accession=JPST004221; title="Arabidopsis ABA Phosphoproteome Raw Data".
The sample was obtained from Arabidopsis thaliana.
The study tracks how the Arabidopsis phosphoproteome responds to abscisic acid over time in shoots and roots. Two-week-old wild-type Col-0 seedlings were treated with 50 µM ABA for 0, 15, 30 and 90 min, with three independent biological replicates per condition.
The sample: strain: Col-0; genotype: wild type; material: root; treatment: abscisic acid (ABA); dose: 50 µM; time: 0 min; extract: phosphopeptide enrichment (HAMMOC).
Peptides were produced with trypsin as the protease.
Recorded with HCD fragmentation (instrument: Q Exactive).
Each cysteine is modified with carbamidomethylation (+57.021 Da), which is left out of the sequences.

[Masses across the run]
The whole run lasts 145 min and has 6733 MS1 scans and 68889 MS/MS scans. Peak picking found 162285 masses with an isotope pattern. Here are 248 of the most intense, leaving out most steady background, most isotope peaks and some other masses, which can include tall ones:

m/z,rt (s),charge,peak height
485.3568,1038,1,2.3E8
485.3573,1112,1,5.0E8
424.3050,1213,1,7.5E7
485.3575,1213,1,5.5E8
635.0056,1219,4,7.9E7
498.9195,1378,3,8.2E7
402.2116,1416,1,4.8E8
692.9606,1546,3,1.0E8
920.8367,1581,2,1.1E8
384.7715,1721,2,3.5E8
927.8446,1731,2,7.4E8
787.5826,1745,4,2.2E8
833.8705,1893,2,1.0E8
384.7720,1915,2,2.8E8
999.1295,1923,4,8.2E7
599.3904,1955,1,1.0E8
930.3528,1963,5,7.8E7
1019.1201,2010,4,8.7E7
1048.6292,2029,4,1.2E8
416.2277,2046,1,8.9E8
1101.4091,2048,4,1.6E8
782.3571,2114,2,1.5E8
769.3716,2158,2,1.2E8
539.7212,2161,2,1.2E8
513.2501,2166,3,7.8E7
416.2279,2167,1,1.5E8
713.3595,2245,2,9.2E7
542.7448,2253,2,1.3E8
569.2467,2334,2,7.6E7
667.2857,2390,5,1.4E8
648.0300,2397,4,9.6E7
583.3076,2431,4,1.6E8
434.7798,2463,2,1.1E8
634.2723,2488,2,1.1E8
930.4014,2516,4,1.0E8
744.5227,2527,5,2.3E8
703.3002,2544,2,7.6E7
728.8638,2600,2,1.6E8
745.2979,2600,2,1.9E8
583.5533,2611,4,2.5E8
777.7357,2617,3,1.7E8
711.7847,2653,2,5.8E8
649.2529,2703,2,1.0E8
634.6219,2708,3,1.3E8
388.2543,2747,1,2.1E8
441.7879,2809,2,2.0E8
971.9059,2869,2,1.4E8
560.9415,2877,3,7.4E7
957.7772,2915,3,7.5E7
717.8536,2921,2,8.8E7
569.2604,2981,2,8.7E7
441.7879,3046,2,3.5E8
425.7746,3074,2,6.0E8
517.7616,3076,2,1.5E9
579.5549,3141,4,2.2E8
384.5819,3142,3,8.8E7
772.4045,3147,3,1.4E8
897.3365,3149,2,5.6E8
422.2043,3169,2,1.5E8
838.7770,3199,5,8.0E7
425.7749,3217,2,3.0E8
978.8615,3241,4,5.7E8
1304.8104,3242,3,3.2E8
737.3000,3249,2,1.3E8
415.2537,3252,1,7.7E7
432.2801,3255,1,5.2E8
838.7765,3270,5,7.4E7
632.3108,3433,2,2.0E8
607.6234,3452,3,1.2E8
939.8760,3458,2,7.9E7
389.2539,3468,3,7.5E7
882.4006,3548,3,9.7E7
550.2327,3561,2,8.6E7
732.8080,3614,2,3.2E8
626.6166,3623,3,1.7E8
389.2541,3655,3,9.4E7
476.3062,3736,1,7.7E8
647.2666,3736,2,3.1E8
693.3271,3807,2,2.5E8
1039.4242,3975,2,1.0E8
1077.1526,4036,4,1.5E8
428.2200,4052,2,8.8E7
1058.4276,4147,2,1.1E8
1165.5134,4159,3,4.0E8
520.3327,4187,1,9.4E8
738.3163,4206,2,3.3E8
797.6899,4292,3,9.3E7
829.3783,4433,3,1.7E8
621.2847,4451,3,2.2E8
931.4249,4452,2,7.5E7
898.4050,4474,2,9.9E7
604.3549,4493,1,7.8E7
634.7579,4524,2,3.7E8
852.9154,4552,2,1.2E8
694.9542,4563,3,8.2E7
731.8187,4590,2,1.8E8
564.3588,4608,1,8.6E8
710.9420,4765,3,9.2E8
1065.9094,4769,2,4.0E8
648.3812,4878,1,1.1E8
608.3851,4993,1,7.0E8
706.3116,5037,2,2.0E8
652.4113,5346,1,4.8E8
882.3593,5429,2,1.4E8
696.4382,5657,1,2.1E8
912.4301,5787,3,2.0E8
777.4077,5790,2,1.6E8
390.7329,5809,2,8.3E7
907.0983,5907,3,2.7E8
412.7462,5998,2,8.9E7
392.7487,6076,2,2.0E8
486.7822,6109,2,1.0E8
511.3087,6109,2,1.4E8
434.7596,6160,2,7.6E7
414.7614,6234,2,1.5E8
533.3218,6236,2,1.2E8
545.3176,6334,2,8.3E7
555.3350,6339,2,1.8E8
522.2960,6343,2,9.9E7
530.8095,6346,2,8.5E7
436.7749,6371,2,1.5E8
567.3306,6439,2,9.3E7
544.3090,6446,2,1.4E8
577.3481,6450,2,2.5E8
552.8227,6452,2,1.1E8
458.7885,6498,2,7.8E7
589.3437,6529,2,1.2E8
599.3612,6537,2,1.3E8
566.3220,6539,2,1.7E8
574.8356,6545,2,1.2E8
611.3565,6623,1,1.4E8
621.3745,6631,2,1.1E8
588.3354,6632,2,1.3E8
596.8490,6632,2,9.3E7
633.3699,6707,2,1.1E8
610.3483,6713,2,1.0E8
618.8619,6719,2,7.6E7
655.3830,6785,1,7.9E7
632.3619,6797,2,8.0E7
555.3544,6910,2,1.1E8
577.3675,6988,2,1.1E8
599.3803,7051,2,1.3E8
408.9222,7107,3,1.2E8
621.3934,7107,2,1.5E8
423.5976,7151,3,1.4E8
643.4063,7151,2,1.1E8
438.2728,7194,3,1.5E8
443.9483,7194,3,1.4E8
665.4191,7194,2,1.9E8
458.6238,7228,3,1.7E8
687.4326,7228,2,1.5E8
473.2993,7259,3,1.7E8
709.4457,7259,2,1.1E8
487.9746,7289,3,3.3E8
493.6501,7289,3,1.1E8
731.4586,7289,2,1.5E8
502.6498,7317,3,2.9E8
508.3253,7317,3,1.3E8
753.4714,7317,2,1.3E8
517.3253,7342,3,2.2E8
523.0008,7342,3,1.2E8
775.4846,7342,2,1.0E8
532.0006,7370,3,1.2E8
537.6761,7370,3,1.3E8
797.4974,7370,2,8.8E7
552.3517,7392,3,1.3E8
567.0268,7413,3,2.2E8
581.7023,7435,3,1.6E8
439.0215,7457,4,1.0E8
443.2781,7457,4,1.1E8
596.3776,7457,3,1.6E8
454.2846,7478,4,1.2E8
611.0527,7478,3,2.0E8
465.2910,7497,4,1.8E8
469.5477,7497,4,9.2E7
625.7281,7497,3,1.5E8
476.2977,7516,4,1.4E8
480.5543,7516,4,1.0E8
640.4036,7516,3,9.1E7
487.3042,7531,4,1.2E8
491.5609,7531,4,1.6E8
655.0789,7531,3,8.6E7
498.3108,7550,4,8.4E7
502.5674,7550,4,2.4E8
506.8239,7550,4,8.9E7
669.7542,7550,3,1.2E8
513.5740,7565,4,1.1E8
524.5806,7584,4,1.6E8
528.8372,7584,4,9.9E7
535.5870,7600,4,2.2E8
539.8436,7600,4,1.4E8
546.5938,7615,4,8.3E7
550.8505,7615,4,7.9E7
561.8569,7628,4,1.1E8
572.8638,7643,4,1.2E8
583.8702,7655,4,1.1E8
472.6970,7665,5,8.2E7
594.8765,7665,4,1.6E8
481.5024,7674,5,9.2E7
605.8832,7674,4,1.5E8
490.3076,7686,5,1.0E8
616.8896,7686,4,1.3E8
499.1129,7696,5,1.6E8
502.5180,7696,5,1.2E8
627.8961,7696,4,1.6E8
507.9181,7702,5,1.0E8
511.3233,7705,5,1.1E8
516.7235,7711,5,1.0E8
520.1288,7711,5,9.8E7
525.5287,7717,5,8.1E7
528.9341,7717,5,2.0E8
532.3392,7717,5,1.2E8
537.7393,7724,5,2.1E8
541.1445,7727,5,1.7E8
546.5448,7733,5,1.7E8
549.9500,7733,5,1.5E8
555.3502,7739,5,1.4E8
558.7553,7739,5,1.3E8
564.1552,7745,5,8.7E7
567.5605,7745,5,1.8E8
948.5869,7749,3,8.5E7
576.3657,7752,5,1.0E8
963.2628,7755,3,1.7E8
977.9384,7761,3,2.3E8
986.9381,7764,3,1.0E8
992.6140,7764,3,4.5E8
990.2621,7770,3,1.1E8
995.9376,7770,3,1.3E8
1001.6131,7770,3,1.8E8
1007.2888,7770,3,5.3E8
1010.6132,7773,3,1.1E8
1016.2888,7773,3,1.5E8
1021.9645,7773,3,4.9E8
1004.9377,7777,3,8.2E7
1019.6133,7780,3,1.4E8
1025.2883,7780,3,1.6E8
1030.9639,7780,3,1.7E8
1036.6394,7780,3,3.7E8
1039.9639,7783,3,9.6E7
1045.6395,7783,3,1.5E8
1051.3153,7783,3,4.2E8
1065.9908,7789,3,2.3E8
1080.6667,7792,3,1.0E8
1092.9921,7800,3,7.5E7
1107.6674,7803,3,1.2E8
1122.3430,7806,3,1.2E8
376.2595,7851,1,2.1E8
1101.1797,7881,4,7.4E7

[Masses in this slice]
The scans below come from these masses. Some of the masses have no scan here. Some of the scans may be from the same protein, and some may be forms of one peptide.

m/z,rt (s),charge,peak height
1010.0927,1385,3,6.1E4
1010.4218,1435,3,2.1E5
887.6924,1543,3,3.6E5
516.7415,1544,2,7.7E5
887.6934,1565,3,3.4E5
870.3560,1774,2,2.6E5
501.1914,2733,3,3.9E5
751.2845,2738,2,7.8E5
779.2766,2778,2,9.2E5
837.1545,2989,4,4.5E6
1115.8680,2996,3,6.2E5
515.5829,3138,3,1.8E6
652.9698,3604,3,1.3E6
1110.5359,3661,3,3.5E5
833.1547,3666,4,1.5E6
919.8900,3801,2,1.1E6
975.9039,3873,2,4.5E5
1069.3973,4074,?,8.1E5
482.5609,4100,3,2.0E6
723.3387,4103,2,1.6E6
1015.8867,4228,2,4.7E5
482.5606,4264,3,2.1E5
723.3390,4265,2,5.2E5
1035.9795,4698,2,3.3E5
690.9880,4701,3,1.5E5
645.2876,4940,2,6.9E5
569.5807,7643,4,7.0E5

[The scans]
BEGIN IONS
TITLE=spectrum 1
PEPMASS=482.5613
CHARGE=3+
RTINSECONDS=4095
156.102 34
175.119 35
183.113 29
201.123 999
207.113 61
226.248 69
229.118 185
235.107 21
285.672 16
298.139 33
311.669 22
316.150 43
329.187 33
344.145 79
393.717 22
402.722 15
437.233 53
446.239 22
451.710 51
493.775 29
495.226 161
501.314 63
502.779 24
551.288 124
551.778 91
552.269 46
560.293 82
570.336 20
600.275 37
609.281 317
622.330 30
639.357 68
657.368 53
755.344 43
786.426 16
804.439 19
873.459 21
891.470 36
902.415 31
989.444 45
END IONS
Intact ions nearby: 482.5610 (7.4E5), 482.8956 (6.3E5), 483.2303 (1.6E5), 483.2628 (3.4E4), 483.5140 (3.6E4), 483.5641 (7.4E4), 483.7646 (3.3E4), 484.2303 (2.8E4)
Marked peaks:
175.119 → y1
501.314 → y4
755.344 → y6
902.415 → y7
451.710 → y7++
989.444 → y8
495.226 → y8++
609.281 → y10++
229.118 → b2
344.145 → b3
570.336 → y5-H3PO4
285.672 → y5-H3PO4++
657.368 → y6-H3PO4
329.187 → y6-H3PO4++
804.439 → y7-H3PO4
402.722 → y7-H3PO4++
891.470 → y8-H3PO4
446.239 → y8-H3PO4++
502.779 → y9-H3PO4++
560.293 → y10-H3PO4++
600.275 → y10-H2O++
201.123 → a2
316.150 → a3
207.113 → internal-SF-CO
235.107 → internal-SF
Top hit: DIDLSFSS(+79.97)PTKR (confidence 0.98)

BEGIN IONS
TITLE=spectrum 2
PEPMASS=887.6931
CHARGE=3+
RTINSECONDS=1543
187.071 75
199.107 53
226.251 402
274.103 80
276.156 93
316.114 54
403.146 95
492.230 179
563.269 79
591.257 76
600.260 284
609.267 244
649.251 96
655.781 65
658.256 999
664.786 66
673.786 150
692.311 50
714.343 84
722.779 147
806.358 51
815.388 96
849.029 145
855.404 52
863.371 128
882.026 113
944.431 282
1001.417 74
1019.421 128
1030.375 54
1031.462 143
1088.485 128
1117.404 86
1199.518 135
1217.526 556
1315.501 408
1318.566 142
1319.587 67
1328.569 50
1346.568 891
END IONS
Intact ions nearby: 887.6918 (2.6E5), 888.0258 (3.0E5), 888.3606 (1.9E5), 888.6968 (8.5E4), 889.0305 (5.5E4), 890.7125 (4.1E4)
Marked peaks:
276.156 → y2
492.230 → y4
563.269 → y5
692.311 → y6
806.358 → y7
863.371 → y8
1030.375 → y9
1117.404 → y10
1315.501 → y12
658.256 → y12++
722.779 → y13++
714.343 → b6
815.388 → b7
944.431 → b8
1031.462 → b9
1088.485 → b10
1217.526 → b11
609.267 → b11++
1346.568 → b12
673.786 → b12++
1019.421 → y10-H3PO4
649.251 → y12-H2O++
1199.518 → b11-H2O
600.260 → b11-H2O++
1328.569 → b12-H2O
664.786 → b12-H2O++
882.026 → precursor-NH3+++
187.071 → internal-GE
199.107 → internal-PT
274.103 → internal-ESG
316.114 → internal-GEE
403.146 → internal-ESGE
Top hit: AVREEETESGEEPTSS(+79.97)GNEASEEK (confidence 0.75) or AVREEETESGEEPTS(+79.97)SGNEASEEK (confidence 0.25)
Localization is not certain.

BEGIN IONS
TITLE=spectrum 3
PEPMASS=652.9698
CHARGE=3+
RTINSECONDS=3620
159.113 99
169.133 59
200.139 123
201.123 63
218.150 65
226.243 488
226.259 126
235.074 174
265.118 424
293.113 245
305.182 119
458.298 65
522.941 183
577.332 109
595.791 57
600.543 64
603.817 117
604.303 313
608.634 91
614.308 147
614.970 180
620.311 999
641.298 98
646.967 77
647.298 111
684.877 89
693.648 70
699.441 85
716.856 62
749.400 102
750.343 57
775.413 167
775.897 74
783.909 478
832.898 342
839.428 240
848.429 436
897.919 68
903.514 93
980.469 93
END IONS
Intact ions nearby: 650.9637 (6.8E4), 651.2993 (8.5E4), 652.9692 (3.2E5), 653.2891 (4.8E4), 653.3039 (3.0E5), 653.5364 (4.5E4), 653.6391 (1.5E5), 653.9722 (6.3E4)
Marked peaks:
218.150 → y2
305.182 → y3
775.413 → y7
903.514 → y8
577.332 → y10++
684.877 → y12++
749.400 → y13++
832.898 → y14++
293.113 → b2
200.139 → y2-H2O
201.123 → y2-NH3
783.909 → y14-H3PO4++
848.429 → y15-H3PO4++
265.118 → a2
620.311 → precursor-H3PO4+++
646.967 → precursor-H2O+++
647.298 → precursor-NH3+++
Top hit: YES(+79.97)ENTHLKDELLSAK (confidence 0.98)

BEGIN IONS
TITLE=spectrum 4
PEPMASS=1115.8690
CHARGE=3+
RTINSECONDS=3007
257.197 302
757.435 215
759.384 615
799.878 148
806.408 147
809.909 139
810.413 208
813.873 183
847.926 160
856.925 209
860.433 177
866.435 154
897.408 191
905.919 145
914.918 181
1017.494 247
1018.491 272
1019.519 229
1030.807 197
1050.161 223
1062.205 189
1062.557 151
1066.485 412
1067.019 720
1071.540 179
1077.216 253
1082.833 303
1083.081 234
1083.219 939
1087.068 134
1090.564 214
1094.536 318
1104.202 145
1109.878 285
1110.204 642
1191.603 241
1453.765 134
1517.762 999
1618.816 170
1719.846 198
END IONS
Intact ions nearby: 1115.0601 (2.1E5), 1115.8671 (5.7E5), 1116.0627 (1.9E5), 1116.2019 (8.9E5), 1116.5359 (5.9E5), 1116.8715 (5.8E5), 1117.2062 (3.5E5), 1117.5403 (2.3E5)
Marked peaks:
1019.519 → y9
1090.564 → y10
1191.603 → y11
1517.762 → y14
759.384 → y14++
1618.816 → y15
809.909 → y15++
1719.846 → y16
860.433 → y16++
257.197 → b2
813.873 → b16++
914.918 → b18++
1453.765 → y14-CH4SO
905.919 → b18-H2O++
1094.536 → precursor-CH4SO+++
810.413 → y15++ M+1
Top hit: KKPEAS(+79.97)LSSSSSSGNVTTPTQTASTSHLM(+15.99)TVK (confidence 0.10) or KKPEASLS(+79.97)SSSSSGNVTTPTQTASTSHLM(+15.99)TVK (confidence 0.10) or KKPEASLSS(+79.97)SSSSGNVTTPTQTASTSHLM(+15.99)TVK (confidence 0.10) or KKPEASLSSS(+79.97)SSSGNVTTPTQTASTSHLM(+15.99)TVK (confidence 0.10)
Localization is not certain.

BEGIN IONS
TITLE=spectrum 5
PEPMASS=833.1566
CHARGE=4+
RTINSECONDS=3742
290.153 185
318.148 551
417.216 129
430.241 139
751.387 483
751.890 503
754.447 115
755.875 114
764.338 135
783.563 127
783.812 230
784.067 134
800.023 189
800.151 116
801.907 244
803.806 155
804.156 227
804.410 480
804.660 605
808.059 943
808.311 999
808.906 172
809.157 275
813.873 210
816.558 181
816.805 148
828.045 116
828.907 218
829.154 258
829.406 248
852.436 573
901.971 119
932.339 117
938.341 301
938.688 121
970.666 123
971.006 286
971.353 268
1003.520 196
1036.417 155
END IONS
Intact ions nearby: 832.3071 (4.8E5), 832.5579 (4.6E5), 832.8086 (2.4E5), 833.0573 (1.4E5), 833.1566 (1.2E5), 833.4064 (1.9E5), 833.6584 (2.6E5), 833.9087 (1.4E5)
Marked peaks:
1003.520 → y9
751.387 → y14++
801.907 → y15++
852.436 → y16++
901.971 → y17++
754.447 → b7
764.338 → b15++
813.873 → b16++
751.890 → y14++ M+1
Top hit: KKPEASLS(+79.97)SSSSSGNVTTPTQTASTSHLMTVK (confidence 0.10) or KKPEASLSS(+79.97)SSSSGNVTTPTQTASTSHLMTVK (confidence 0.10) or KKPEASLSSSSS(+79.97)SGNVTTPTQTASTSHLMTVK (confidence 0.10) or KKPEASLSSSS(+79.97)SSGNVTTPTQTASTSHLMTVK (confidence 0.10)
Localization is not certain.

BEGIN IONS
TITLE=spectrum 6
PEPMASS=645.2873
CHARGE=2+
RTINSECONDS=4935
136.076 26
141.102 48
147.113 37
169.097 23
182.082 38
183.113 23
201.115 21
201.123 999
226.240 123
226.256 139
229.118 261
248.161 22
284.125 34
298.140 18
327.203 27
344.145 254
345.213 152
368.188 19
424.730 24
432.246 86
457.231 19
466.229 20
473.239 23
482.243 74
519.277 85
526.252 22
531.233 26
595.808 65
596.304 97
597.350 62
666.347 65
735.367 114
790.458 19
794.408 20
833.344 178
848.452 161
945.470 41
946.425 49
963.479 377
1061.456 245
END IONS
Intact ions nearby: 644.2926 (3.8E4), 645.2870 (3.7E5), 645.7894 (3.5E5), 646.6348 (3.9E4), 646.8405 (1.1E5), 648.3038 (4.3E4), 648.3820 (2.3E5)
Relative to scan 1, the neutral mass is about 156.10 Da lighter. The peaks in common include scan 1's b2 and b3. Moved by the same mass, divided by the ion's charge: that scan's y4 to 345.213 (y3 here), y8 to 833.344 (y7 here), y10++ to 531.233 (y9++ here).
Marked peaks:
147.113 → y1
248.161 → y2
345.213 → y3
432.246 → y4
519.277 → y5
666.347 → y6
833.344 → y7
946.425 → y8
1061.456 → y9
531.233 → y9++
229.118 → b2
344.145 → b3
457.231 → b4
327.203 → y3-H2O
735.367 → y7-H3PO4
368.188 → y7-H3PO4++
848.452 → y8-H3PO4
424.730 → y8-H3PO4++
963.479 → y9-H3PO4
482.243 → y9-H3PO4++
526.252 → b5-H3PO4
201.123 → a2
596.304 → precursor-H3PO4++
Top hit: DIDLS(+79.97)FSSPTK (confidence 0.99)

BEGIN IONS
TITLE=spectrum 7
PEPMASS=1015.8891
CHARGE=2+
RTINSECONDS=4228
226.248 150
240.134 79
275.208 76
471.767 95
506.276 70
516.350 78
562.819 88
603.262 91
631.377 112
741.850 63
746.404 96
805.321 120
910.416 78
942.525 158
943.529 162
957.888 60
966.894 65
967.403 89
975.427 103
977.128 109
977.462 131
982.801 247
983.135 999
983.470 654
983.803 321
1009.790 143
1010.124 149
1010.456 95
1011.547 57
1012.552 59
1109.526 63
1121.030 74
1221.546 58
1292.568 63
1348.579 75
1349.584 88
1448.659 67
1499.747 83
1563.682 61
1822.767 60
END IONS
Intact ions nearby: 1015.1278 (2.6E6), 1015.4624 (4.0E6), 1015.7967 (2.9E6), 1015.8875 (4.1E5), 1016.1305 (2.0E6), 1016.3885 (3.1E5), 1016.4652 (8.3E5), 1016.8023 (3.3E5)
Marked peaks:
910.416 → y8
966.894 → precursor-H3PO4++
967.403 → precursor-H3PO4++ M+1
Top hit: GSSS(+79.97)VADNGS(+79.97)VGDFVESEK (confidence 0.15) or GSS(+79.97)SVADNGS(+79.97)VGDFVESEK (confidence 0.10) or GSSS(+79.97)VADNGSVGDFVES(+79.97)EK (confidence 0.10) or GSS(+79.97)SVADNGSVGDFVES(+79.97)EK (confidence 0.10)
Localization is not certain.

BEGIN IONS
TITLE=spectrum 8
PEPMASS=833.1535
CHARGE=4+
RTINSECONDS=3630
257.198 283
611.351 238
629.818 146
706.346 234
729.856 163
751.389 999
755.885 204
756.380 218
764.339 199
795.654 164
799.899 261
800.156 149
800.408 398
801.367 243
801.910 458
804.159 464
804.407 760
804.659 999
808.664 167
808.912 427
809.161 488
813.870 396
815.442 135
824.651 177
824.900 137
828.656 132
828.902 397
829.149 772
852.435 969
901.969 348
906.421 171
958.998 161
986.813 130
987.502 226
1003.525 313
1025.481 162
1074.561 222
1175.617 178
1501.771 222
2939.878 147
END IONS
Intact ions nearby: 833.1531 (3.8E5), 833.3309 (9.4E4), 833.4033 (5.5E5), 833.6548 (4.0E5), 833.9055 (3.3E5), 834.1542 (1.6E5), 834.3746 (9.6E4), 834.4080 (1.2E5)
Marked peaks:
815.442 → y7
1003.525 → y9
1074.561 → y10
1175.617 → y11
1501.771 → y14
751.389 → y14++
801.910 → y15++
852.435 → y16++
901.969 → y17++
958.998 → y18++
987.502 → y19++
257.198 → b2
764.339 → b15++
813.870 → b16++
629.818 → b13-H3PO4++
808.664 → precursor-H3PO4++++
828.656 → precursor-H2O++++
828.902 → precursor-NH3++++
808.912 → precursor-H3PO4++++ M+1
809.161 → precursor-H3PO4++++ M+2
829.149 → precursor-NH3++++ M+1
Top hit: KKPEAS(+79.97)LSSSSSSGNVTTPTQTASTSHLMTVK (confidence 0.15) or KKPEASLS(+79.97)SSSSSGNVTTPTQTASTSHLMTVK (confidence 0.15) or KKPEASLSS(+79.97)SSSSGNVTTPTQTASTSHLMTVK (confidence 0.15) or KKPEASLSSSS(+79.97)SSGNVTTPTQTASTSHLMTVK (confidence 0.15)
Localization is not certain.

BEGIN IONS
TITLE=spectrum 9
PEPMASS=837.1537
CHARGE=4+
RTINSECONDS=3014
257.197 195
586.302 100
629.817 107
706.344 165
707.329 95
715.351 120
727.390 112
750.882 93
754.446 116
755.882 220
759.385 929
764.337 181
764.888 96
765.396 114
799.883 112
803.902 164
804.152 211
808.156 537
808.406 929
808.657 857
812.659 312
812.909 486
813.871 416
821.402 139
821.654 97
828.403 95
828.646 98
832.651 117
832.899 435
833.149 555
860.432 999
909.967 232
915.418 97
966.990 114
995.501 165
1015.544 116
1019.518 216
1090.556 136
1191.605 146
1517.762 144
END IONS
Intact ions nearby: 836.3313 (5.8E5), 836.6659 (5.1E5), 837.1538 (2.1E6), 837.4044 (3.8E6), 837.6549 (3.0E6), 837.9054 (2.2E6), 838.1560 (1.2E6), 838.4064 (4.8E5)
Marked peaks:
1019.518 → y9
1090.556 → y10
1191.605 → y11
1517.762 → y14
759.385 → y14++
860.432 → y16++
909.967 → y17++
966.990 → y18++
995.501 → y19++
257.197 → b2
754.446 → b7
1015.544 → b10
764.337 → b15++
813.871 → b16++
727.390 → y14-CH4SO++
586.302 → b12-H3PO4++
629.817 → b13-H3PO4++
715.351 → b15-H3PO4++
764.888 → b16-H3PO4++
812.659 → precursor-H3PO4++++
832.651 → precursor-H2O++++
832.899 → precursor-NH3++++
765.396 → b16-H3PO4++ M+1
812.909 → precursor-H3PO4++++ M+1
833.149 → precursor-NH3++++ M+1
Top hit: KKPEASLSSSS(+79.97)SSGNVTTPTQTASTSHLM(+15.99)TVK (confidence 0.35) or KKPEASLSSSSS(+79.97)SGNVTTPTQTASTSHLM(+15.99)TVK (confidence 0.20) or KKPEASLS(+79.97)SSSSSGNVTTPTQTASTSHLM(+15.99)TVK (confidence 0.10) or KKPEASLSS(+79.97)SSSSGNVTTPTQTASTSHLM(+15.99)TVK (confidence 0.05)
Localization is not certain.

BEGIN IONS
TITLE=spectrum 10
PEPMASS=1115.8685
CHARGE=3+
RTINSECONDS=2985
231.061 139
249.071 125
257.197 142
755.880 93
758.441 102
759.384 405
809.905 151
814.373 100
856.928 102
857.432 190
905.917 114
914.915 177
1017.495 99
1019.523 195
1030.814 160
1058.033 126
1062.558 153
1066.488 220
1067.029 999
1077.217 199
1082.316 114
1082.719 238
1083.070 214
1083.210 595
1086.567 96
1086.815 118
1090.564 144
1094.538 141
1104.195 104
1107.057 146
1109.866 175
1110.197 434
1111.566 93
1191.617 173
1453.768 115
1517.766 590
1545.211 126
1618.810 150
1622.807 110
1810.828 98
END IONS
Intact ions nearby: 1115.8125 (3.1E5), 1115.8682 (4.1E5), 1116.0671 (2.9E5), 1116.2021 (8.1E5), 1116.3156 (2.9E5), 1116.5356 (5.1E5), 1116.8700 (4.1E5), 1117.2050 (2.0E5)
Marked peaks:
1019.523 → y9
1090.564 → y10
1191.617 → y11
1517.766 → y14
759.384 → y14++
1618.810 → y15
809.905 → y15++
1545.211 → y30++
257.197 → b2
914.915 → b18++
1453.768 → y14-CH4SO
1810.828 → b18-H2O
905.917 → b18-H2O++
1083.210 → precursor-H3PO4+++
1094.538 → precursor-CH4SO+++
1109.866 → precursor-H2O+++
1110.197 → precursor-NH3+++
Top hit: KKPEAS(+79.97)LSSSSSSGNVTTPTQTASTSHLM(+15.99)TVK (confidence 0.10) or KKPEASLS(+79.97)SSSSSGNVTTPTQTASTSHLM(+15.99)TVK (confidence 0.10) or KKPEASLSS(+79.97)SSSSGNVTTPTQTASTSHLM(+15.99)TVK (confidence 0.10) or KKPEASLSSS(+79.97)SSSGNVTTPTQTASTSHLM(+15.99)TVK (confidence 0.10)
Localization is not certain.

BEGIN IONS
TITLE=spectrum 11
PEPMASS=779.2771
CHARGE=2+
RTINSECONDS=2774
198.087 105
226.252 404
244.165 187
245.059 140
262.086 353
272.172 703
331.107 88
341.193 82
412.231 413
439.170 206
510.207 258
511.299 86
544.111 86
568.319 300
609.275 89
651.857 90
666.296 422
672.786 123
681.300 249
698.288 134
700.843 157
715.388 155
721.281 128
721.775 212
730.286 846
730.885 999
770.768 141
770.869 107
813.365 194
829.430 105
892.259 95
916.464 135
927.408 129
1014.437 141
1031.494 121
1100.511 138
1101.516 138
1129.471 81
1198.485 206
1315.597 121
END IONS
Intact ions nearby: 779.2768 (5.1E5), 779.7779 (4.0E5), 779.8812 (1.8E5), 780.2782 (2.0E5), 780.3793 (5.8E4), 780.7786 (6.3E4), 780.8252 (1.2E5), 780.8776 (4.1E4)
Marked peaks:
272.172 → y2
439.170 → y3
510.207 → y4
609.275 → y5
666.296 → y6
813.365 → y7
927.408 → y8
1014.437 → y9
1129.471 → y10
262.086 → b2
544.111 → b4
892.259 → b7
341.193 → y3-H3PO4
412.231 → y4-H3PO4
511.299 → y5-H3PO4
568.319 → y6-H3PO4
715.388 → y7-H3PO4
829.430 → y8-H3PO4
916.464 → y9-H3PO4
1031.494 → y10-H3PO4
1198.485 → y11-H3PO4
198.087 → b2-CH4SO
245.059 → b2-NH3
331.107 → b3-H3PO4
730.286 → precursor-H3PO4++
770.768 → precursor-NH3++
Top hit: M(+15.99)NS(+79.97)DSNFGVAS(+79.97)PR (confidence 0.99)

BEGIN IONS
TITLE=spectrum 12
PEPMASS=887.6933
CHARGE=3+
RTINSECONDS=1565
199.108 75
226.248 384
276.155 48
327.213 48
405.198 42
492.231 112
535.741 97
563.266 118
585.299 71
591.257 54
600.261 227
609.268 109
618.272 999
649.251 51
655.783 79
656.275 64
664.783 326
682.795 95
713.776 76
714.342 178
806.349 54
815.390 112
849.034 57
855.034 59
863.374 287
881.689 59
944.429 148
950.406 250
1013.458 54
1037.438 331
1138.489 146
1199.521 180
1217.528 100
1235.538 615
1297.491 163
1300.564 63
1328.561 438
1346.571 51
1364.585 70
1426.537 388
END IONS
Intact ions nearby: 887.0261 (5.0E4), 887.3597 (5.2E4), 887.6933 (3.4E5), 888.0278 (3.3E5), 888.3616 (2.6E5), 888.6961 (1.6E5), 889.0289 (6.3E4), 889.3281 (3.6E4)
Marked peaks:
276.155 → y2
405.198 → y3
492.231 → y4
563.266 → y5
806.349 → y7
863.374 → y8
950.406 → y9
1037.438 → y10
1138.489 → y11
1235.538 → y12
618.272 → y12++
1364.585 → y13
682.795 → y13++
327.213 → b3
585.299 → b5
714.342 → b6
815.390 → b7
944.429 → b8
1297.491 → b11
649.251 → b11++
1426.537 → b12
713.776 → b12++
1217.528 → y12-H2O
609.268 → y12-H2O++
1346.571 → y13-H2O
1013.458 → b9-H3PO4
535.741 → b10-H3PO4++
1199.521 → b11-H3PO4
600.261 → b11-H3PO4++
1328.561 → b12-H3PO4
664.783 → b12-H3PO4++
855.034 → precursor-H3PO4+++
881.689 → precursor-H2O+++
199.108 → internal-PT
Top hit: AVREEETES(+79.97)GEEPTSSGNEASEEK (confidence 0.99)

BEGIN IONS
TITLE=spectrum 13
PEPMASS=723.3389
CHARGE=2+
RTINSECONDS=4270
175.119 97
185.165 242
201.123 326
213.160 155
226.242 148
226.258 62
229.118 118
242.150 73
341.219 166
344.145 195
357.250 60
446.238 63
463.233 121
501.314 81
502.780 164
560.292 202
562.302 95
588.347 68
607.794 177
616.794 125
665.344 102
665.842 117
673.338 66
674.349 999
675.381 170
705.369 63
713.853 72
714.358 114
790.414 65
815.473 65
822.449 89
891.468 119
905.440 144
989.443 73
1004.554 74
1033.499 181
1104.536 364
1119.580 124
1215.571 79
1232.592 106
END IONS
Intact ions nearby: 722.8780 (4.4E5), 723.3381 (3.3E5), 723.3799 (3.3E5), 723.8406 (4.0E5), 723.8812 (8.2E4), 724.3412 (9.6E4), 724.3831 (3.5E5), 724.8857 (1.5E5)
The same neutral mass as scan 1, in a different charge state, but 3 min later. A modification may sit on another residue here, which would move the fragments between the two sites. Recurring here: that scan's b2, b3, y1, y4 and y8.
Marked peaks:
175.119 → y1
501.314 → y4
588.347 → y5
675.381 → y6
822.449 → y7
989.443 → y8
229.118 → b2
344.145 → b3
891.468 → y8-H3PO4
446.238 → y8-H3PO4++
1004.554 → y9-H3PO4
502.780 → y9-H3PO4++
1119.580 → y10-H3PO4
560.292 → y10-H3PO4++
201.123 → a2
674.349 → precursor-H3PO4++
Top hit: DIDLS(+79.97)FSSPTKR (confidence 0.99)
Likely interfering peptide: VLQAQDDIVNAMK [z=2] - b2 213.160, b3 341.219, y4 463.233, y5 562.302, y7 790.414, y8 905.440, y9 1033.499, y10 1104.536, y11 1232.592

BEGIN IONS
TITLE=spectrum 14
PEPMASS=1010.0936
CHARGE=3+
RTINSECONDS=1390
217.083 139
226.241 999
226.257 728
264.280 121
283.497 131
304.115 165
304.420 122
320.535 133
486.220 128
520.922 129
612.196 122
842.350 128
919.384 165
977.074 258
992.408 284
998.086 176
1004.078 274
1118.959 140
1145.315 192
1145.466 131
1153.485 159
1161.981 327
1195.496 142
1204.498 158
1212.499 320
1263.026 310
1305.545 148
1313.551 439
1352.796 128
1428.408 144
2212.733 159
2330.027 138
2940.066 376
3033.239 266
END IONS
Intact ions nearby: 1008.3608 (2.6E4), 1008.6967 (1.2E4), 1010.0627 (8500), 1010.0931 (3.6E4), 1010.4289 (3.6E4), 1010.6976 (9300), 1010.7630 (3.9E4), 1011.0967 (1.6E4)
Marked peaks:
919.384 → y9
1161.981 → y24++
1212.499 → y25++
1263.026 → y26++
1313.551 → y27++
217.083 → b2
304.115 → b3
486.220 → b5-H2O
Top hit: TDSVTTTSDNNGSSSASATTSHGAENSDGNR (confidence 0.60)

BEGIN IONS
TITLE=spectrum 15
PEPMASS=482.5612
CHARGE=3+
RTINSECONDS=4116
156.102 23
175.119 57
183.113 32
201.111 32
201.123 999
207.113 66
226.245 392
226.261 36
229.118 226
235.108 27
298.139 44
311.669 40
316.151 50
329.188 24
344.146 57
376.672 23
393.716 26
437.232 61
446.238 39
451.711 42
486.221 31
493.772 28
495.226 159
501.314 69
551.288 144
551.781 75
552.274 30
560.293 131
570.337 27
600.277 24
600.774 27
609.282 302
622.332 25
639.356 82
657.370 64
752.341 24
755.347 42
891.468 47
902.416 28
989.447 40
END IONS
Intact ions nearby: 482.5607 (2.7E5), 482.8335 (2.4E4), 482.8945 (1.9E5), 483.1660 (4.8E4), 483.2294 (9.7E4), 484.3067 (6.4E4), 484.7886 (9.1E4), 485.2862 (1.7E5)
Same precursor as scan 1 and at about the same time. The peaks in common include that scan's y1, y4, y6, y7, y7++, y8, y8++ and y10++.
Marked peaks:
175.119 → y1
501.314 → y4
755.347 → y6
902.416 → y7
451.711 → y7++
989.447 → y8
495.226 → y8++
609.282 → y10++
229.118 → b2
344.146 → b3
570.337 → y5-H3PO4
657.370 → y6-H3PO4
329.188 → y6-H3PO4++
891.468 → y8-H3PO4
446.238 → y8-H3PO4++
486.221 → y8-H2O++
560.293 → y10-H3PO4++
600.277 → y10-H2O++
600.774 → y10-NH3++
201.123 → a2
316.151 → a3
207.113 → internal-SF-CO
235.108 → internal-SF
Top hit: DIDLSFSS(+79.97)PTKR (confidence 0.90) or DIDLSFS(+79.97)SPTKR (confidence 0.10)
Localization is not certain.

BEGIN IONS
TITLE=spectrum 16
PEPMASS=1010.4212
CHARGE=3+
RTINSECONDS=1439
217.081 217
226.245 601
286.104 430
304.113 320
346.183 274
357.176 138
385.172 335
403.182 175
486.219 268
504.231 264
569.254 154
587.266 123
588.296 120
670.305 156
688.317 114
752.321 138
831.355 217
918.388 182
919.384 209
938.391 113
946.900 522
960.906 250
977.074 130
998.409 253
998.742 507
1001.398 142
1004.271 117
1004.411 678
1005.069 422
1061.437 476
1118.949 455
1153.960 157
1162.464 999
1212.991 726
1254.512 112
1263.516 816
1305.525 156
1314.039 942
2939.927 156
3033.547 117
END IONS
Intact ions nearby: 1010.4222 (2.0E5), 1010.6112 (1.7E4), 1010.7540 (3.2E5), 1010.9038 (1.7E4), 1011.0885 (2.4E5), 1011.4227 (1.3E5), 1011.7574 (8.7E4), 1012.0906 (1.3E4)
Marked peaks:
346.183 → y3
919.384 → y9
752.321 → y15++
831.355 → y17++
918.388 → y19++
946.900 → y20++
1004.411 → y21++
1061.437 → y22++
1118.949 → y23++
1162.464 → y24++
1212.991 → y25++
1263.516 → y26++
1314.039 → y27++
217.081 → b2
304.113 → b3
403.182 → b4
504.231 → b5
938.391 → y20-NH3++
1153.960 → y24-NH3++
1254.512 → y26-H2O++
1305.525 → y27-NH3++
286.104 → b3-H2O
385.172 → b4-H2O
486.219 → b5-H2O
587.266 → b6-H2O
688.317 → b7-H2O
Top hit: TDSVTTTSDNN(+0.98)GSSSASATTSHGAENSDGNR (confidence 0.98)

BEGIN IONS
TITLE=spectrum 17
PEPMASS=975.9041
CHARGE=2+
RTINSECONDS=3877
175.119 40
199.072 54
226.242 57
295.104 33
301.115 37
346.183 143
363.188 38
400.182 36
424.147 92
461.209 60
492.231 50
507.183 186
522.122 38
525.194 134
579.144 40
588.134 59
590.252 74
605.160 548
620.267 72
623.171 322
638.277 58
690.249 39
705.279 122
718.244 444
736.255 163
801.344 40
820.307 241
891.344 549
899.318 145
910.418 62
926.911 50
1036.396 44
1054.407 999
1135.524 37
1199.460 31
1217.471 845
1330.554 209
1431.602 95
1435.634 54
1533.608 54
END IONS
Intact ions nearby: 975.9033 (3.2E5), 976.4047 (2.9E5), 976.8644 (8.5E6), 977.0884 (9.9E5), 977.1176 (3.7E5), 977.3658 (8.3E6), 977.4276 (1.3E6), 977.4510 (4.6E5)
Marked peaks:
363.188 → y3
492.231 → y4
910.418 → y8
1533.608 → y14
1135.524 → y11-H3PO4
1435.634 → y14-H3PO4
301.115 → b4-H2O
400.182 → b5-H2O
926.911 → precursor-H3PO4++
Top hit: GSSSVADNGS(+79.97)VGDFVESEK (confidence 0.90)

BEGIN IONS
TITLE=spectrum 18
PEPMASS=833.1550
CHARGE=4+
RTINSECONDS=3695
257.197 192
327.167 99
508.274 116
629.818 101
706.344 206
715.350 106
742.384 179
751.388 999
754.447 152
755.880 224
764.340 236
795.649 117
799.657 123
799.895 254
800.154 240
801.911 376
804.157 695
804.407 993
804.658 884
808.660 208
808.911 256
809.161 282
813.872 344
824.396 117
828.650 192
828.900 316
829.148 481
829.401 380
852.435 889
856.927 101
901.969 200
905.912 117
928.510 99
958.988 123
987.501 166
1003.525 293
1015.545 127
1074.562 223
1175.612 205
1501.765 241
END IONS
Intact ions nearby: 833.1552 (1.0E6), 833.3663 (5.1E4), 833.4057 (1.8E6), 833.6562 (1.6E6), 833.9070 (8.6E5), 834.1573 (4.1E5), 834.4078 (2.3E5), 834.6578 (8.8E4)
Marked peaks:
1003.525 → y9
1074.562 → y10
1175.612 → y11
1501.765 → y14
751.388 → y14++
801.911 → y15++
852.435 → y16++
901.969 → y17++
958.988 → y18++
987.501 → y19++
257.197 → b2
754.447 → b7
928.510 → b9
1015.545 → b10
508.274 → b10++
764.340 → b15++
813.872 → b16++
742.384 → y14-H2O++
629.818 → b13-H3PO4++
715.350 → b15-H3PO4++
905.912 → b18-H2O++
808.660 → precursor-H3PO4++++
828.650 → precursor-H2O++++
828.900 → precursor-NH3++++
327.167 → internal-PTQ
808.911 → precursor-H3PO4++++ M+1
809.161 → precursor-H3PO4++++ M+2
829.148 → precursor-NH3++++ M+1
829.401 → precursor-NH3++++ M+2
Top hit: KKPEASLSSSS(+79.97)SSGNVTTPTQTASTSHLMTVK (confidence 0.45) or KKPEASLSSSSSS(+79.97)GNVTTPTQTASTSHLMTVK (confidence 0.20) or KKPEASLSSSSS(+79.97)SGNVTTPTQTASTSHLMTVK (confidence 0.20)
Localization is not certain.

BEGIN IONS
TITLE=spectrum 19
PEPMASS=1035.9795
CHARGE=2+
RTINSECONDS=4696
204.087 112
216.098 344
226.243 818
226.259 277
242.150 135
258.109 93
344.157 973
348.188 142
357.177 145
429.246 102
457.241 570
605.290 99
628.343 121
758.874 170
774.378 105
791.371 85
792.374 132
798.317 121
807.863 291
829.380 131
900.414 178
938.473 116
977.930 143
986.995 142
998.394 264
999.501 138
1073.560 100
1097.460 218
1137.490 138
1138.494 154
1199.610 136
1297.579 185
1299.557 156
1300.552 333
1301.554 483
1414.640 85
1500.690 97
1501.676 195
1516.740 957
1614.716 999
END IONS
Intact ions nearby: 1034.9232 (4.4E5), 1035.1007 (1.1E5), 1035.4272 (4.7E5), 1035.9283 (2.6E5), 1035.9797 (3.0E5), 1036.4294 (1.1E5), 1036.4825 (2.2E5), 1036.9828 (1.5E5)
Marked peaks:
798.317 → y6
998.394 → y8
1097.460 → y9
1297.579 → y11
1614.716 → y14
807.863 → y14++
216.098 → b2
344.157 → b3
457.241 → b4
774.378 → b7
1073.560 → b10
829.380 → y7-H3PO4
900.414 → y8-H3PO4
1199.610 → y11-H3PO4
1516.740 → y14-H3PO4
758.874 → y14-H3PO4++
429.246 → a4
986.995 → precursor-H3PO4++
242.150 → internal-QL
Top hit: SQQLPGYTVVAES(+79.97)NDNLR (confidence 0.90)

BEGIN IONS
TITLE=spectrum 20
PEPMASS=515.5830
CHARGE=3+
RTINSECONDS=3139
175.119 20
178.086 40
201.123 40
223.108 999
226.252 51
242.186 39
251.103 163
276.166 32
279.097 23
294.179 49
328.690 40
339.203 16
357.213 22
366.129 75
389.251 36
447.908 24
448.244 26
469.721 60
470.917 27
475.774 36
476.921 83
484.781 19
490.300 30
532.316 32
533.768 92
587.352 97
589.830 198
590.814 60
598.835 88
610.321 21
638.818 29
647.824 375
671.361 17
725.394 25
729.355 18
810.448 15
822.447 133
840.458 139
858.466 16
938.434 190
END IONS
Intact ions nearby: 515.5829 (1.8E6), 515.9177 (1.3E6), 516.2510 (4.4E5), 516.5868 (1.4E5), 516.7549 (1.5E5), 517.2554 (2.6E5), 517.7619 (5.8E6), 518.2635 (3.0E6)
Marked peaks:
175.119 → y1
276.166 → y2
389.251 → y3
490.300 → y4
587.352 → y5
294.179 → y5++
938.434 → y8
469.721 → y8++
533.768 → y9++
647.824 → y11++
729.355 → y12++
251.103 → b2
366.129 → b3
328.690 → y6-H3PO4++
840.458 → y8-H3PO4
484.781 → y9-H3PO4++
598.835 → y11-H3PO4++
638.818 → y11-H2O++
223.108 → a2
242.186 → internal-LK
279.097 → internal-YD
357.213 → internal-DLK
Top hit: SYDLKPSS(+79.97)PTLTR (confidence 0.95)

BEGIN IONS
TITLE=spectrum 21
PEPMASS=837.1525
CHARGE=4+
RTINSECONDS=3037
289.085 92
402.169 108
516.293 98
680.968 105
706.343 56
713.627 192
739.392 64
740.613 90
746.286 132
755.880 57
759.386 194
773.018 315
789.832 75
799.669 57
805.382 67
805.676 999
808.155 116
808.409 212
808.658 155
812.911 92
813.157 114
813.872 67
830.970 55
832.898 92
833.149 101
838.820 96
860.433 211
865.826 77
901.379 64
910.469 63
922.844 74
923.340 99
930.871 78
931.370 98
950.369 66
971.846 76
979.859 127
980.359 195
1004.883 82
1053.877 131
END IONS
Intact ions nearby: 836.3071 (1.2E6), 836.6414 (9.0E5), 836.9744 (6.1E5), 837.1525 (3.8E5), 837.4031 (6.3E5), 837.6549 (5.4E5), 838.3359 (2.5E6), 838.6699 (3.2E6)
Marked peaks:
759.386 → y14++
860.433 → y16++
813.872 → b16++
805.382 → b24+++
832.898 → precursor-NH3++++
833.149 → precursor-NH3++++ M+1
Top hit: KKPEAS(+79.97)LSSSSSSGNVTTPTQTASTSHLM(+15.99)TVK (confidence 0.10) or KKPEASLSSSSSS(+79.97)GNVTTPTQTASTSHLM(+15.99)TVK (confidence 0.10) or KKPEASLSSSSS(+79.97)SGNVTTPTQTASTSHLM(+15.99)TVK (confidence 0.10) or KKPEASLSSSS(+79.97)SSGNVTTPTQTASTSHLM(+15.99)TVK (confidence 0.10)
Localization is not certain.

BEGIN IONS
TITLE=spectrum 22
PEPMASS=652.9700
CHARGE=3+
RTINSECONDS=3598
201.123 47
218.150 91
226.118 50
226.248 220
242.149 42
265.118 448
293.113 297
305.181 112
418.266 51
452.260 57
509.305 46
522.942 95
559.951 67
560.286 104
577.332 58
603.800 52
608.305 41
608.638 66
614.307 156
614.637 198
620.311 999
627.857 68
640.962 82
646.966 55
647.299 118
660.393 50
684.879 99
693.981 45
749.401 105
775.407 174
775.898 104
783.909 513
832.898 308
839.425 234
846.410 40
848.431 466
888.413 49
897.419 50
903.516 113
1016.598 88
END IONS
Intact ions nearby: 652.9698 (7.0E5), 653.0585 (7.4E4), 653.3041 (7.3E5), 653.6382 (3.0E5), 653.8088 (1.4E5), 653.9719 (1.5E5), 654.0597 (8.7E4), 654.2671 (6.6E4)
The same precursor as scan 3 and at about the same time. Shared peaks include that scan's b2, y2, y3, y8, y10++, y12++, y13++ and y14++.
Marked peaks:
218.150 → y2
305.181 → y3
418.266 → y4
660.393 → y6
903.516 → y8
452.260 → y8++
1016.598 → y9
577.332 → y10++
627.857 → y11++
684.879 → y12++
749.401 → y13++
832.898 → y14++
897.419 → y15++
293.113 → b2
201.123 → y2-NH3
783.909 → y14-H3PO4++
848.431 → y15-H3PO4++
888.413 → y15-H2O++
265.118 → a2
620.311 → precursor-H3PO4+++
646.966 → precursor-H2O+++
647.299 → precursor-NH3+++
Top hit: YES(+79.97)ENTHLKDELLSAK (confidence 0.99)

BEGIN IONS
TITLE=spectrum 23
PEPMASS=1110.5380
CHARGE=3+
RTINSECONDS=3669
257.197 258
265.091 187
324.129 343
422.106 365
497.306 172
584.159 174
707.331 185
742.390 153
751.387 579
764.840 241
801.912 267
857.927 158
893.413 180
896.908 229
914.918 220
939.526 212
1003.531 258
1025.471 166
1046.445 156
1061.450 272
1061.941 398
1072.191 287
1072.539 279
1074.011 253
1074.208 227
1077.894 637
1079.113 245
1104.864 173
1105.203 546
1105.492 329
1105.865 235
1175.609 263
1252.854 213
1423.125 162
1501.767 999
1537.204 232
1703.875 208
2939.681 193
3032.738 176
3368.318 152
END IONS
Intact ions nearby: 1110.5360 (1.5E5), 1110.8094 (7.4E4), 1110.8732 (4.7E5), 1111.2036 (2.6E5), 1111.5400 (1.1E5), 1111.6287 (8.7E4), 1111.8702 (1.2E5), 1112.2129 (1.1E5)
Marked peaks:
1003.531 → y9
1175.609 → y11
1501.767 → y14
751.387 → y14++
801.912 → y15++
1703.875 → y16
1537.204 → y30++
257.197 → b2
914.918 → b18++
1104.864 → precursor-NH3+++
1105.203 → precursor-NH3+++ M+1
Top hit: KKPEAS(+79.97)LSSSSSSGNVTTPTQTASTSHLMTVK (confidence 0.10) or KKPEASLS(+79.97)SSSSSGNVTTPTQTASTSHLMTVK (confidence 0.10) or KKPEASLSS(+79.97)SSSSGNVTTPTQTASTSHLMTVK (confidence 0.10) or KKPEASLSSS(+79.97)SSSGNVTTPTQTASTSHLMTVK (confidence 0.10)
Localization is not certain.

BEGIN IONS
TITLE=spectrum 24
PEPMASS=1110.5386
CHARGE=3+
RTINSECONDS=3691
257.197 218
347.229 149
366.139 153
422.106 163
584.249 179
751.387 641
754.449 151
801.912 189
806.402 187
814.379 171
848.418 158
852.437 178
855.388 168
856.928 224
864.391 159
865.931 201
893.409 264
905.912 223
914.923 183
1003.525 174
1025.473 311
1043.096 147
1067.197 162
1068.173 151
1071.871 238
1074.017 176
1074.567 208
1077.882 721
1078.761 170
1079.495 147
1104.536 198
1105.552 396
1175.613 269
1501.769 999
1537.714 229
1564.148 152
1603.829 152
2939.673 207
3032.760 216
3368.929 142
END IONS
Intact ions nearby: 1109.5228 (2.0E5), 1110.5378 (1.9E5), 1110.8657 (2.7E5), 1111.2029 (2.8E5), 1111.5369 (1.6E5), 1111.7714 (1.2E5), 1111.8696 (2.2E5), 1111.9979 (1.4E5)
Marked peaks:
347.229 → y3
1003.525 → y9
1074.567 → y10
1175.613 → y11
1501.769 → y14
751.387 → y14++
801.912 → y15++
852.437 → y16++
257.197 → b2
754.449 → b7
864.391 → b17++
914.923 → b18++
855.388 → b17-H2O++
865.931 → b18-H3PO4++
905.912 → b18-H2O++
1077.882 → precursor-H3PO4+++
1104.536 → precursor-H2O+++
Top hit: KKPEASLSSS(+79.97)SSSGNVTTPTQTASTSHLMTVK (confidence 0.15) or KKPEASLSSSS(+79.97)SSGNVTTPTQTASTSHLMTVK (confidence 0.15) or KKPEASLSSSSS(+79.97)SGNVTTPTQTASTSHLMTVK (confidence 0.15) or KKPEASLSSSSSS(+79.97)GNVTTPTQTASTSHLMTVK (confidence 0.15)
Localization is not certain.

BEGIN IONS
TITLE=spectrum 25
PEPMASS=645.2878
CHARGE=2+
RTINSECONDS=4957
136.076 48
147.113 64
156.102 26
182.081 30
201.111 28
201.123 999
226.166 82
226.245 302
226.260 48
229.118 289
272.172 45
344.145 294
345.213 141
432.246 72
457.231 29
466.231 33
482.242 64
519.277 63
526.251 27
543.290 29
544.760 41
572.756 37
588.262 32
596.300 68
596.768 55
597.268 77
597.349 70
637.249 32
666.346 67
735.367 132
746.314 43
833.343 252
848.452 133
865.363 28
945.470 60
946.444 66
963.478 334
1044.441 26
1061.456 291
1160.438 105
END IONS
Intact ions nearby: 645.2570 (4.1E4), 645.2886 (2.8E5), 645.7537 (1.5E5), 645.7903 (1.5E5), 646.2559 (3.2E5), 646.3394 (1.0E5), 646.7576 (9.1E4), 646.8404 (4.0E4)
Same precursor as scan 6 and at about the same time. Recurring here: scan 6's b4, y1, y3, y4, y5, y6, y7 and y9.
Marked peaks:
147.113 → y1
345.213 → y3
432.246 → y4
519.277 → y5
666.346 → y6
833.343 → y7
1061.456 → y9
229.118 → b2
344.145 → b3
457.231 → b4
735.367 → y7-H3PO4
848.452 → y8-H3PO4
963.478 → y9-H3PO4
482.242 → y9-H3PO4++
526.251 → b5-H3PO4
201.123 → a2
596.300 → precursor-H3PO4++
Top hit: DIDLS(+79.97)FSSPTK (confidence 0.98)

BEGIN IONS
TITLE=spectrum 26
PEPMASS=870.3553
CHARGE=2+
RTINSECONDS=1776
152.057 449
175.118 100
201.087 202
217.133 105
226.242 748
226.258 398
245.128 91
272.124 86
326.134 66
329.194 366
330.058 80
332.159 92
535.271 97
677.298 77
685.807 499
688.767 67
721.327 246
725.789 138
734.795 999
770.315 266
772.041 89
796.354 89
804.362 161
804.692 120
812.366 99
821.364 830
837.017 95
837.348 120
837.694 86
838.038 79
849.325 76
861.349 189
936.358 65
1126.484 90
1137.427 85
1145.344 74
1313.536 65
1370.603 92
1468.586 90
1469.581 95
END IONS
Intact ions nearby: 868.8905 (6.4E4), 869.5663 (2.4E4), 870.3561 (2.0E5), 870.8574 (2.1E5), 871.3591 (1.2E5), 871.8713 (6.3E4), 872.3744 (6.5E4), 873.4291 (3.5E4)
Marked peaks:
175.118 → y1
329.194 → y3
849.325 → y7
936.358 → y8
1137.427 → y10
1468.586 → y13
734.795 → y13++
770.315 → y14++
201.087 → b2
272.124 → b3
535.271 → y5-H3PO4
1126.484 → y11-H3PO4
1370.603 → y13-H3PO4
685.807 → y13-H3PO4++
725.789 → y13-H2O++
721.327 → y14-H3PO4++
1313.536 → b13-H3PO4
821.364 → precursor-H3PO4++
861.349 → precursor-H2O++
217.133 → internal-PF-CO
245.128 → internal-PF
332.159 → internal-PFS
1469.581 → y13 M+1
Top hit: AEAPFSSNSSEHS(+79.97)PGR (confidence 0.95)

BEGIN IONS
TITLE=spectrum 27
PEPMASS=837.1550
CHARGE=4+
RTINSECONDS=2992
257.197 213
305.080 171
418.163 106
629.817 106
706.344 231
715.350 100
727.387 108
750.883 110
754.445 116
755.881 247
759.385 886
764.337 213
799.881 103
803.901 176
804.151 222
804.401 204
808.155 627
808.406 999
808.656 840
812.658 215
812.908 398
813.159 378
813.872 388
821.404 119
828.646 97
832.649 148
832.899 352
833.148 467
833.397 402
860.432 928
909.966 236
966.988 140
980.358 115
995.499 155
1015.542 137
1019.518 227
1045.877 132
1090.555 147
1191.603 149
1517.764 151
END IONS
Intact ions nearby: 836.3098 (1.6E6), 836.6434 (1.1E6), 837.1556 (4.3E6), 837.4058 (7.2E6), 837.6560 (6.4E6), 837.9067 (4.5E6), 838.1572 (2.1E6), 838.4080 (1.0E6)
Marked peaks:
1019.518 → y9
1090.555 → y10
1191.603 → y11
1517.764 → y14
759.385 → y14++
860.432 → y16++
909.966 → y17++
966.988 → y18++
995.499 → y19++
257.197 → b2
754.445 → b7
1015.542 → b10
764.337 → b15++
813.872 → b16++
727.387 → y6-NH3
629.817 → b13-H3PO4++
715.350 → b15-H3PO4++
812.658 → precursor-H3PO4++++
832.649 → precursor-H2O++++
832.899 → precursor-NH3++++
812.908 → precursor-H3PO4++++ M+1
813.159 → precursor-H3PO4++++ M+2
833.148 → precursor-NH3++++ M+1
833.397 → precursor-NH3++++ M+2
Top hit: KKPEASLSSSS(+79.97)SSGNVTTPTQTASTSHLM(+15.99)TVK (confidence 0.35) or KKPEASLSSSSS(+79.97)SGNVTTPTQTASTSHLM(+15.99)TVK (confidence 0.20) or KKPEASLSSSSSS(+79.97)GNVTTPTQTASTSHLM(+15.99)TVK (confidence 0.20) or KKPEASLS(+79.97)SSSSSGNVTTPTQTASTSHLM(+15.99)TVK (confidence 0.05)
Localization is not certain.

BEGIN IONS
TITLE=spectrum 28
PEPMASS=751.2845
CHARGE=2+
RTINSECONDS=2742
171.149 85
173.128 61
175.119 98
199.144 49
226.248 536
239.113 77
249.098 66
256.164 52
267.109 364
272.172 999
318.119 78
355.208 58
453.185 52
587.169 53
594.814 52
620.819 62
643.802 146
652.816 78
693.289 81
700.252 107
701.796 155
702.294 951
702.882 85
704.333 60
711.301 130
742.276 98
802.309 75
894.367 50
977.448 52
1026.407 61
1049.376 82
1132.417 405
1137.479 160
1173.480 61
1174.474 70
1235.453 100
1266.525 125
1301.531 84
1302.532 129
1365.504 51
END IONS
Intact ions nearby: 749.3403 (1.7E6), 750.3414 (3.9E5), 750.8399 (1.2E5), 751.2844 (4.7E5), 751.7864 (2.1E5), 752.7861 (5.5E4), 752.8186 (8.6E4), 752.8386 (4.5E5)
Marked peaks:
175.119 → y1
272.172 → y2
453.185 → y3
802.309 → y6
1235.453 → y9
267.109 → b2
587.169 → b4
700.252 → b5
1049.376 → b8
355.208 → y3-H3PO4
704.333 → y6-H3PO4
977.448 → y8-H3PO4
1137.479 → y9-H3PO4
1266.525 → y10-H3PO4
249.098 → b2-H2O
1132.417 → b9-H3PO4
239.113 → a2
702.294 → precursor-H3PO4++
742.276 → precursor-H2O++
Top hit: HECCISFDT(+79.97)PR (confidence 0.99)

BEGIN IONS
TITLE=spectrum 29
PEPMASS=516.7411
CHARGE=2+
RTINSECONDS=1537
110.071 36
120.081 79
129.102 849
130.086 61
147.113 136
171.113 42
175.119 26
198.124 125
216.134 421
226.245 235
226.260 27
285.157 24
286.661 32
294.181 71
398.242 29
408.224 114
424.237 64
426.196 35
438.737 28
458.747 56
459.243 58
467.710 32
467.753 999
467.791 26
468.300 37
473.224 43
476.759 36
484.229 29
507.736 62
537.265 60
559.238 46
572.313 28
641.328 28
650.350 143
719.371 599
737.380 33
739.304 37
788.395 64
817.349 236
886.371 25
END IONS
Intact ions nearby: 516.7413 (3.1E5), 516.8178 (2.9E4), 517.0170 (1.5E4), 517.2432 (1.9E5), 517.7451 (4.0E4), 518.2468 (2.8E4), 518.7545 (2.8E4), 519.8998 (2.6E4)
Marked peaks:
147.113 → y1
294.181 → y2
408.224 → y3
537.265 → y4
650.350 → y5
817.349 → y6
473.224 → y7++
216.134 → b2
739.304 → b6
886.371 → b7
129.102 → y1-H2O
130.086 → y1-NH3
719.371 → y6-H3PO4
424.237 → y7-H3PO4++
198.124 → b2-H2O
285.157 → b3-H3PO4
398.242 → b4-H3PO4
641.328 → b6-H3PO4
788.395 → b7-H3PO4
467.753 → precursor-H3PO4++
507.736 → precursor-H2O++
120.081 → F immonium
Top hit: SKS(+79.97)LENFK (confidence 0.99)

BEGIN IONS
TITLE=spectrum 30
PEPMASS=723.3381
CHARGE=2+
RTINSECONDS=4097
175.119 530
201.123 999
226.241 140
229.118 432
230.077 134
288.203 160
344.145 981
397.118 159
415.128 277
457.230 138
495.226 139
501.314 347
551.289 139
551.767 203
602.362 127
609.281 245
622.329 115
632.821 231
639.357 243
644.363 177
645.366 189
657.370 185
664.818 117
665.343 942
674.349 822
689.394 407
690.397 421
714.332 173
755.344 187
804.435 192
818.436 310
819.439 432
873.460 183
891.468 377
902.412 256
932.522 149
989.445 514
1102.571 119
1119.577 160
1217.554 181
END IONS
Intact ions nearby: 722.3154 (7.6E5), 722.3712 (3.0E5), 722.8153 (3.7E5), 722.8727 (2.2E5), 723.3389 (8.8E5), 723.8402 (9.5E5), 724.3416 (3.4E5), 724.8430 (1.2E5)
The same neutral mass as scan 15, in a different charge state and at about the same time. The peaks in common include scan 15's b3, y1, y4, y6, y7, y8, y8++ and y10++.
Marked peaks:
175.119 → y1
501.314 → y4
755.344 → y6
902.412 → y7
989.445 → y8
495.226 → y8++
551.767 → y9++
1217.554 → y10
609.281 → y10++
229.118 → b2
344.145 → b3
457.230 → b4
657.370 → y6-H3PO4
804.435 → y7-H3PO4
891.468 → y8-H3PO4
1119.577 → y10-H3PO4
201.123 → a2
674.349 → precursor-H3PO4++
714.332 → precursor-H2O++
Top hit: DIDLSFSS(+79.97)PTKR (confidence 0.85) or DIDLSFS(+79.97)SPTKR (confidence 0.15)
Localization is not certain.

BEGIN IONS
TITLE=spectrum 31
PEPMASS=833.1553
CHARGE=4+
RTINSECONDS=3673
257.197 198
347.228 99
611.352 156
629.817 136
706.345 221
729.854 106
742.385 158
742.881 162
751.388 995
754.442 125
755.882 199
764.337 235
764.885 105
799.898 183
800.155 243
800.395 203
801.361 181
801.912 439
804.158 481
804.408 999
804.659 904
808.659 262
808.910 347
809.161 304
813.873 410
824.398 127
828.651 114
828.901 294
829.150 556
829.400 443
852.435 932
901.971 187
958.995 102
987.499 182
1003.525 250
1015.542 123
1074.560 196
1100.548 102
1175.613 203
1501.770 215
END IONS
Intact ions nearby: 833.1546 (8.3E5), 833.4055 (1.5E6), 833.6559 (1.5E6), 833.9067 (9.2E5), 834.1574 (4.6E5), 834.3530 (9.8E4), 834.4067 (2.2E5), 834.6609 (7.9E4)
Marked peaks:
347.228 → y3
1003.525 → y9
1074.560 → y10
1175.613 → y11
1501.770 → y14
751.388 → y14++
801.912 → y15++
852.435 → y16++
901.971 → y17++
958.995 → y18++
987.499 → y19++
801.361 → y23+++
257.197 → b2
754.442 → b7
1015.542 → b10
764.337 → b15++
813.873 → b16++
742.385 → y14-H2O++
742.881 → y14-NH3++
629.817 → b13-H3PO4++
764.885 → b16-H3PO4++
808.659 → precursor-H3PO4++++
828.651 → precursor-H2O++++
828.901 → precursor-NH3++++
808.910 → precursor-H3PO4++++ M+1
809.161 → precursor-H3PO4++++ M+2
829.150 → precursor-NH3++++ M+1
829.400 → precursor-NH3++++ M+2
Top hit: KKPEASLSSSS(+79.97)SSGNVTTPTQTASTSHLMTVK (confidence 0.35) or KKPEASLSSSSSS(+79.97)GNVTTPTQTASTSHLMTVK (confidence 0.20) or KKPEASLSSSSS(+79.97)SGNVTTPTQTASTSHLMTVK (confidence 0.20)
Localization is not certain.

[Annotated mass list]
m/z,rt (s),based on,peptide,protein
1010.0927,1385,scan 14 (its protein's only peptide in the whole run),TDSVTTTSDNNGSSSASATTSHGAENSDGNR (uncertain),"BTL06, if the peptide is right (rests on one peptide)"
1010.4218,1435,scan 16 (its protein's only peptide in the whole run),TDSVTTTSDNN(+0.98)GSSSASATTSHGAENSDGNR,BTL06 (rests on one peptide)
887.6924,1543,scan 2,AVREEETESGEEPTSS(+79.97)GNEASEEK (site uncertain),Protein kinase domain-containing protein (A0A178WAS3)
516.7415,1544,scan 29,SKS(+79.97)LENFK,hypothetical protein (A0A7G2F314)
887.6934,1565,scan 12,AVREEETES(+79.97)GEEPTSSGNEASEEK,Protein kinase domain-containing protein (A0A178WAS3)
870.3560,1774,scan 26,AEAPFSSNSSEHS(+79.97)PGR,Protein kinase domain-containing protein (A0A178WAS3)
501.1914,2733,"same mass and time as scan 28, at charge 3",HECCISFDT(+79.97)PR,UBP14
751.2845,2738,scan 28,HECCISFDT(+79.97)PR,UBP14
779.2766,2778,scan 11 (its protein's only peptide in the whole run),M(+15.99)NS(+79.97)DSNFGVAS(+79.97)PR,At2g48060/At2g48040/At2g48050 (rests on one peptide)
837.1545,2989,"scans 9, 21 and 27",KKPEASLSSSS(+79.97)SSGNVTTPTQTASTSHLM(+15.99)TVK (only a guess),"PICC, if the peptide is right"
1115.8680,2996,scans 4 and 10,KKPEAS(+79.97)LSSSSSSGNVTTPTQTASTSHLM(+15.99)TVK (only a guess),"PICC, if the peptide is right"
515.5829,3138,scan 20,SYDLKPSS(+79.97)PTLTR,hypothetical protein (A0A7G2F314)
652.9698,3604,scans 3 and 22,YES(+79.97)ENTHLKDELLSAK,PICC
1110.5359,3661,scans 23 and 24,KKPEASLSSS(+79.97)SSSGNVTTPTQTASTSHLMTVK (only a guess),"PICC, if the peptide is right"
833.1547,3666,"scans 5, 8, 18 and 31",KKPEASLSSSS(+79.97)SSGNVTTPTQTASTSHLMTVK (site uncertain),PICC
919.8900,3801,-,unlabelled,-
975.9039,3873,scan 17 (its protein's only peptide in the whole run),GSSSVADNGS(+79.97)VGDFVESEK,PHOX1 (rests on one peptide)
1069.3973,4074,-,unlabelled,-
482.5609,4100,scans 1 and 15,DIDLSFSS(+79.97)PTKR,PICC
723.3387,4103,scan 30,DIDLSFSS(+79.97)PTKR (site uncertain),PICC
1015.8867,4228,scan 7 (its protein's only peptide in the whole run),GSSS(+79.97)VADNGS(+79.97)VGDFVESEK (only a guess),"PHOX1, if the peptide is right (rests on one peptide)"
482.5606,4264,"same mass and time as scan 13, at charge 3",DIDLS(+79.97)FSSPTKR,PICC
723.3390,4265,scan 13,DIDLS(+79.97)FSSPTKR,PICC
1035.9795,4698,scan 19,SQQLPGYTVVAES(+79.97)NDNLR,hypothetical protein (A0A7G2F314)
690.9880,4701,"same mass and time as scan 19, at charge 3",SQQLPGYTVVAES(+79.97)NDNLR,hypothetical protein (A0A7G2F314)
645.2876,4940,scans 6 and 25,DIDLS(+79.97)FSSPTK,PICC
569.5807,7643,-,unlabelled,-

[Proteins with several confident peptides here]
- Scans 1, 3, 6, 13, 15, 18, 22, 25 and 30: 4 peptides of Early endosome antigen (PICC, F4ISU2). These scans cover residues 112-127, 1267-1278 and 1282-1313 of its 1333 residues. Scans 4, 5, 8, 9, 10, 21, 23, 24, 27 and 31 may belong here too.
- Scans 2, 12 and 26: 2 peptides of Protein kinase domain-containing protein (At1g10850, A0A178WAS3). These scans cover residues 575-598 and 632-647 of its 663 residues.
- Scans 19, 20 and 29: 3 peptides of hypothetical protein (AT9943_LOCUS16451, A0A7G2F314). These scans cover residues 411-418, 429-441 and 789-806 of its 1119 residues.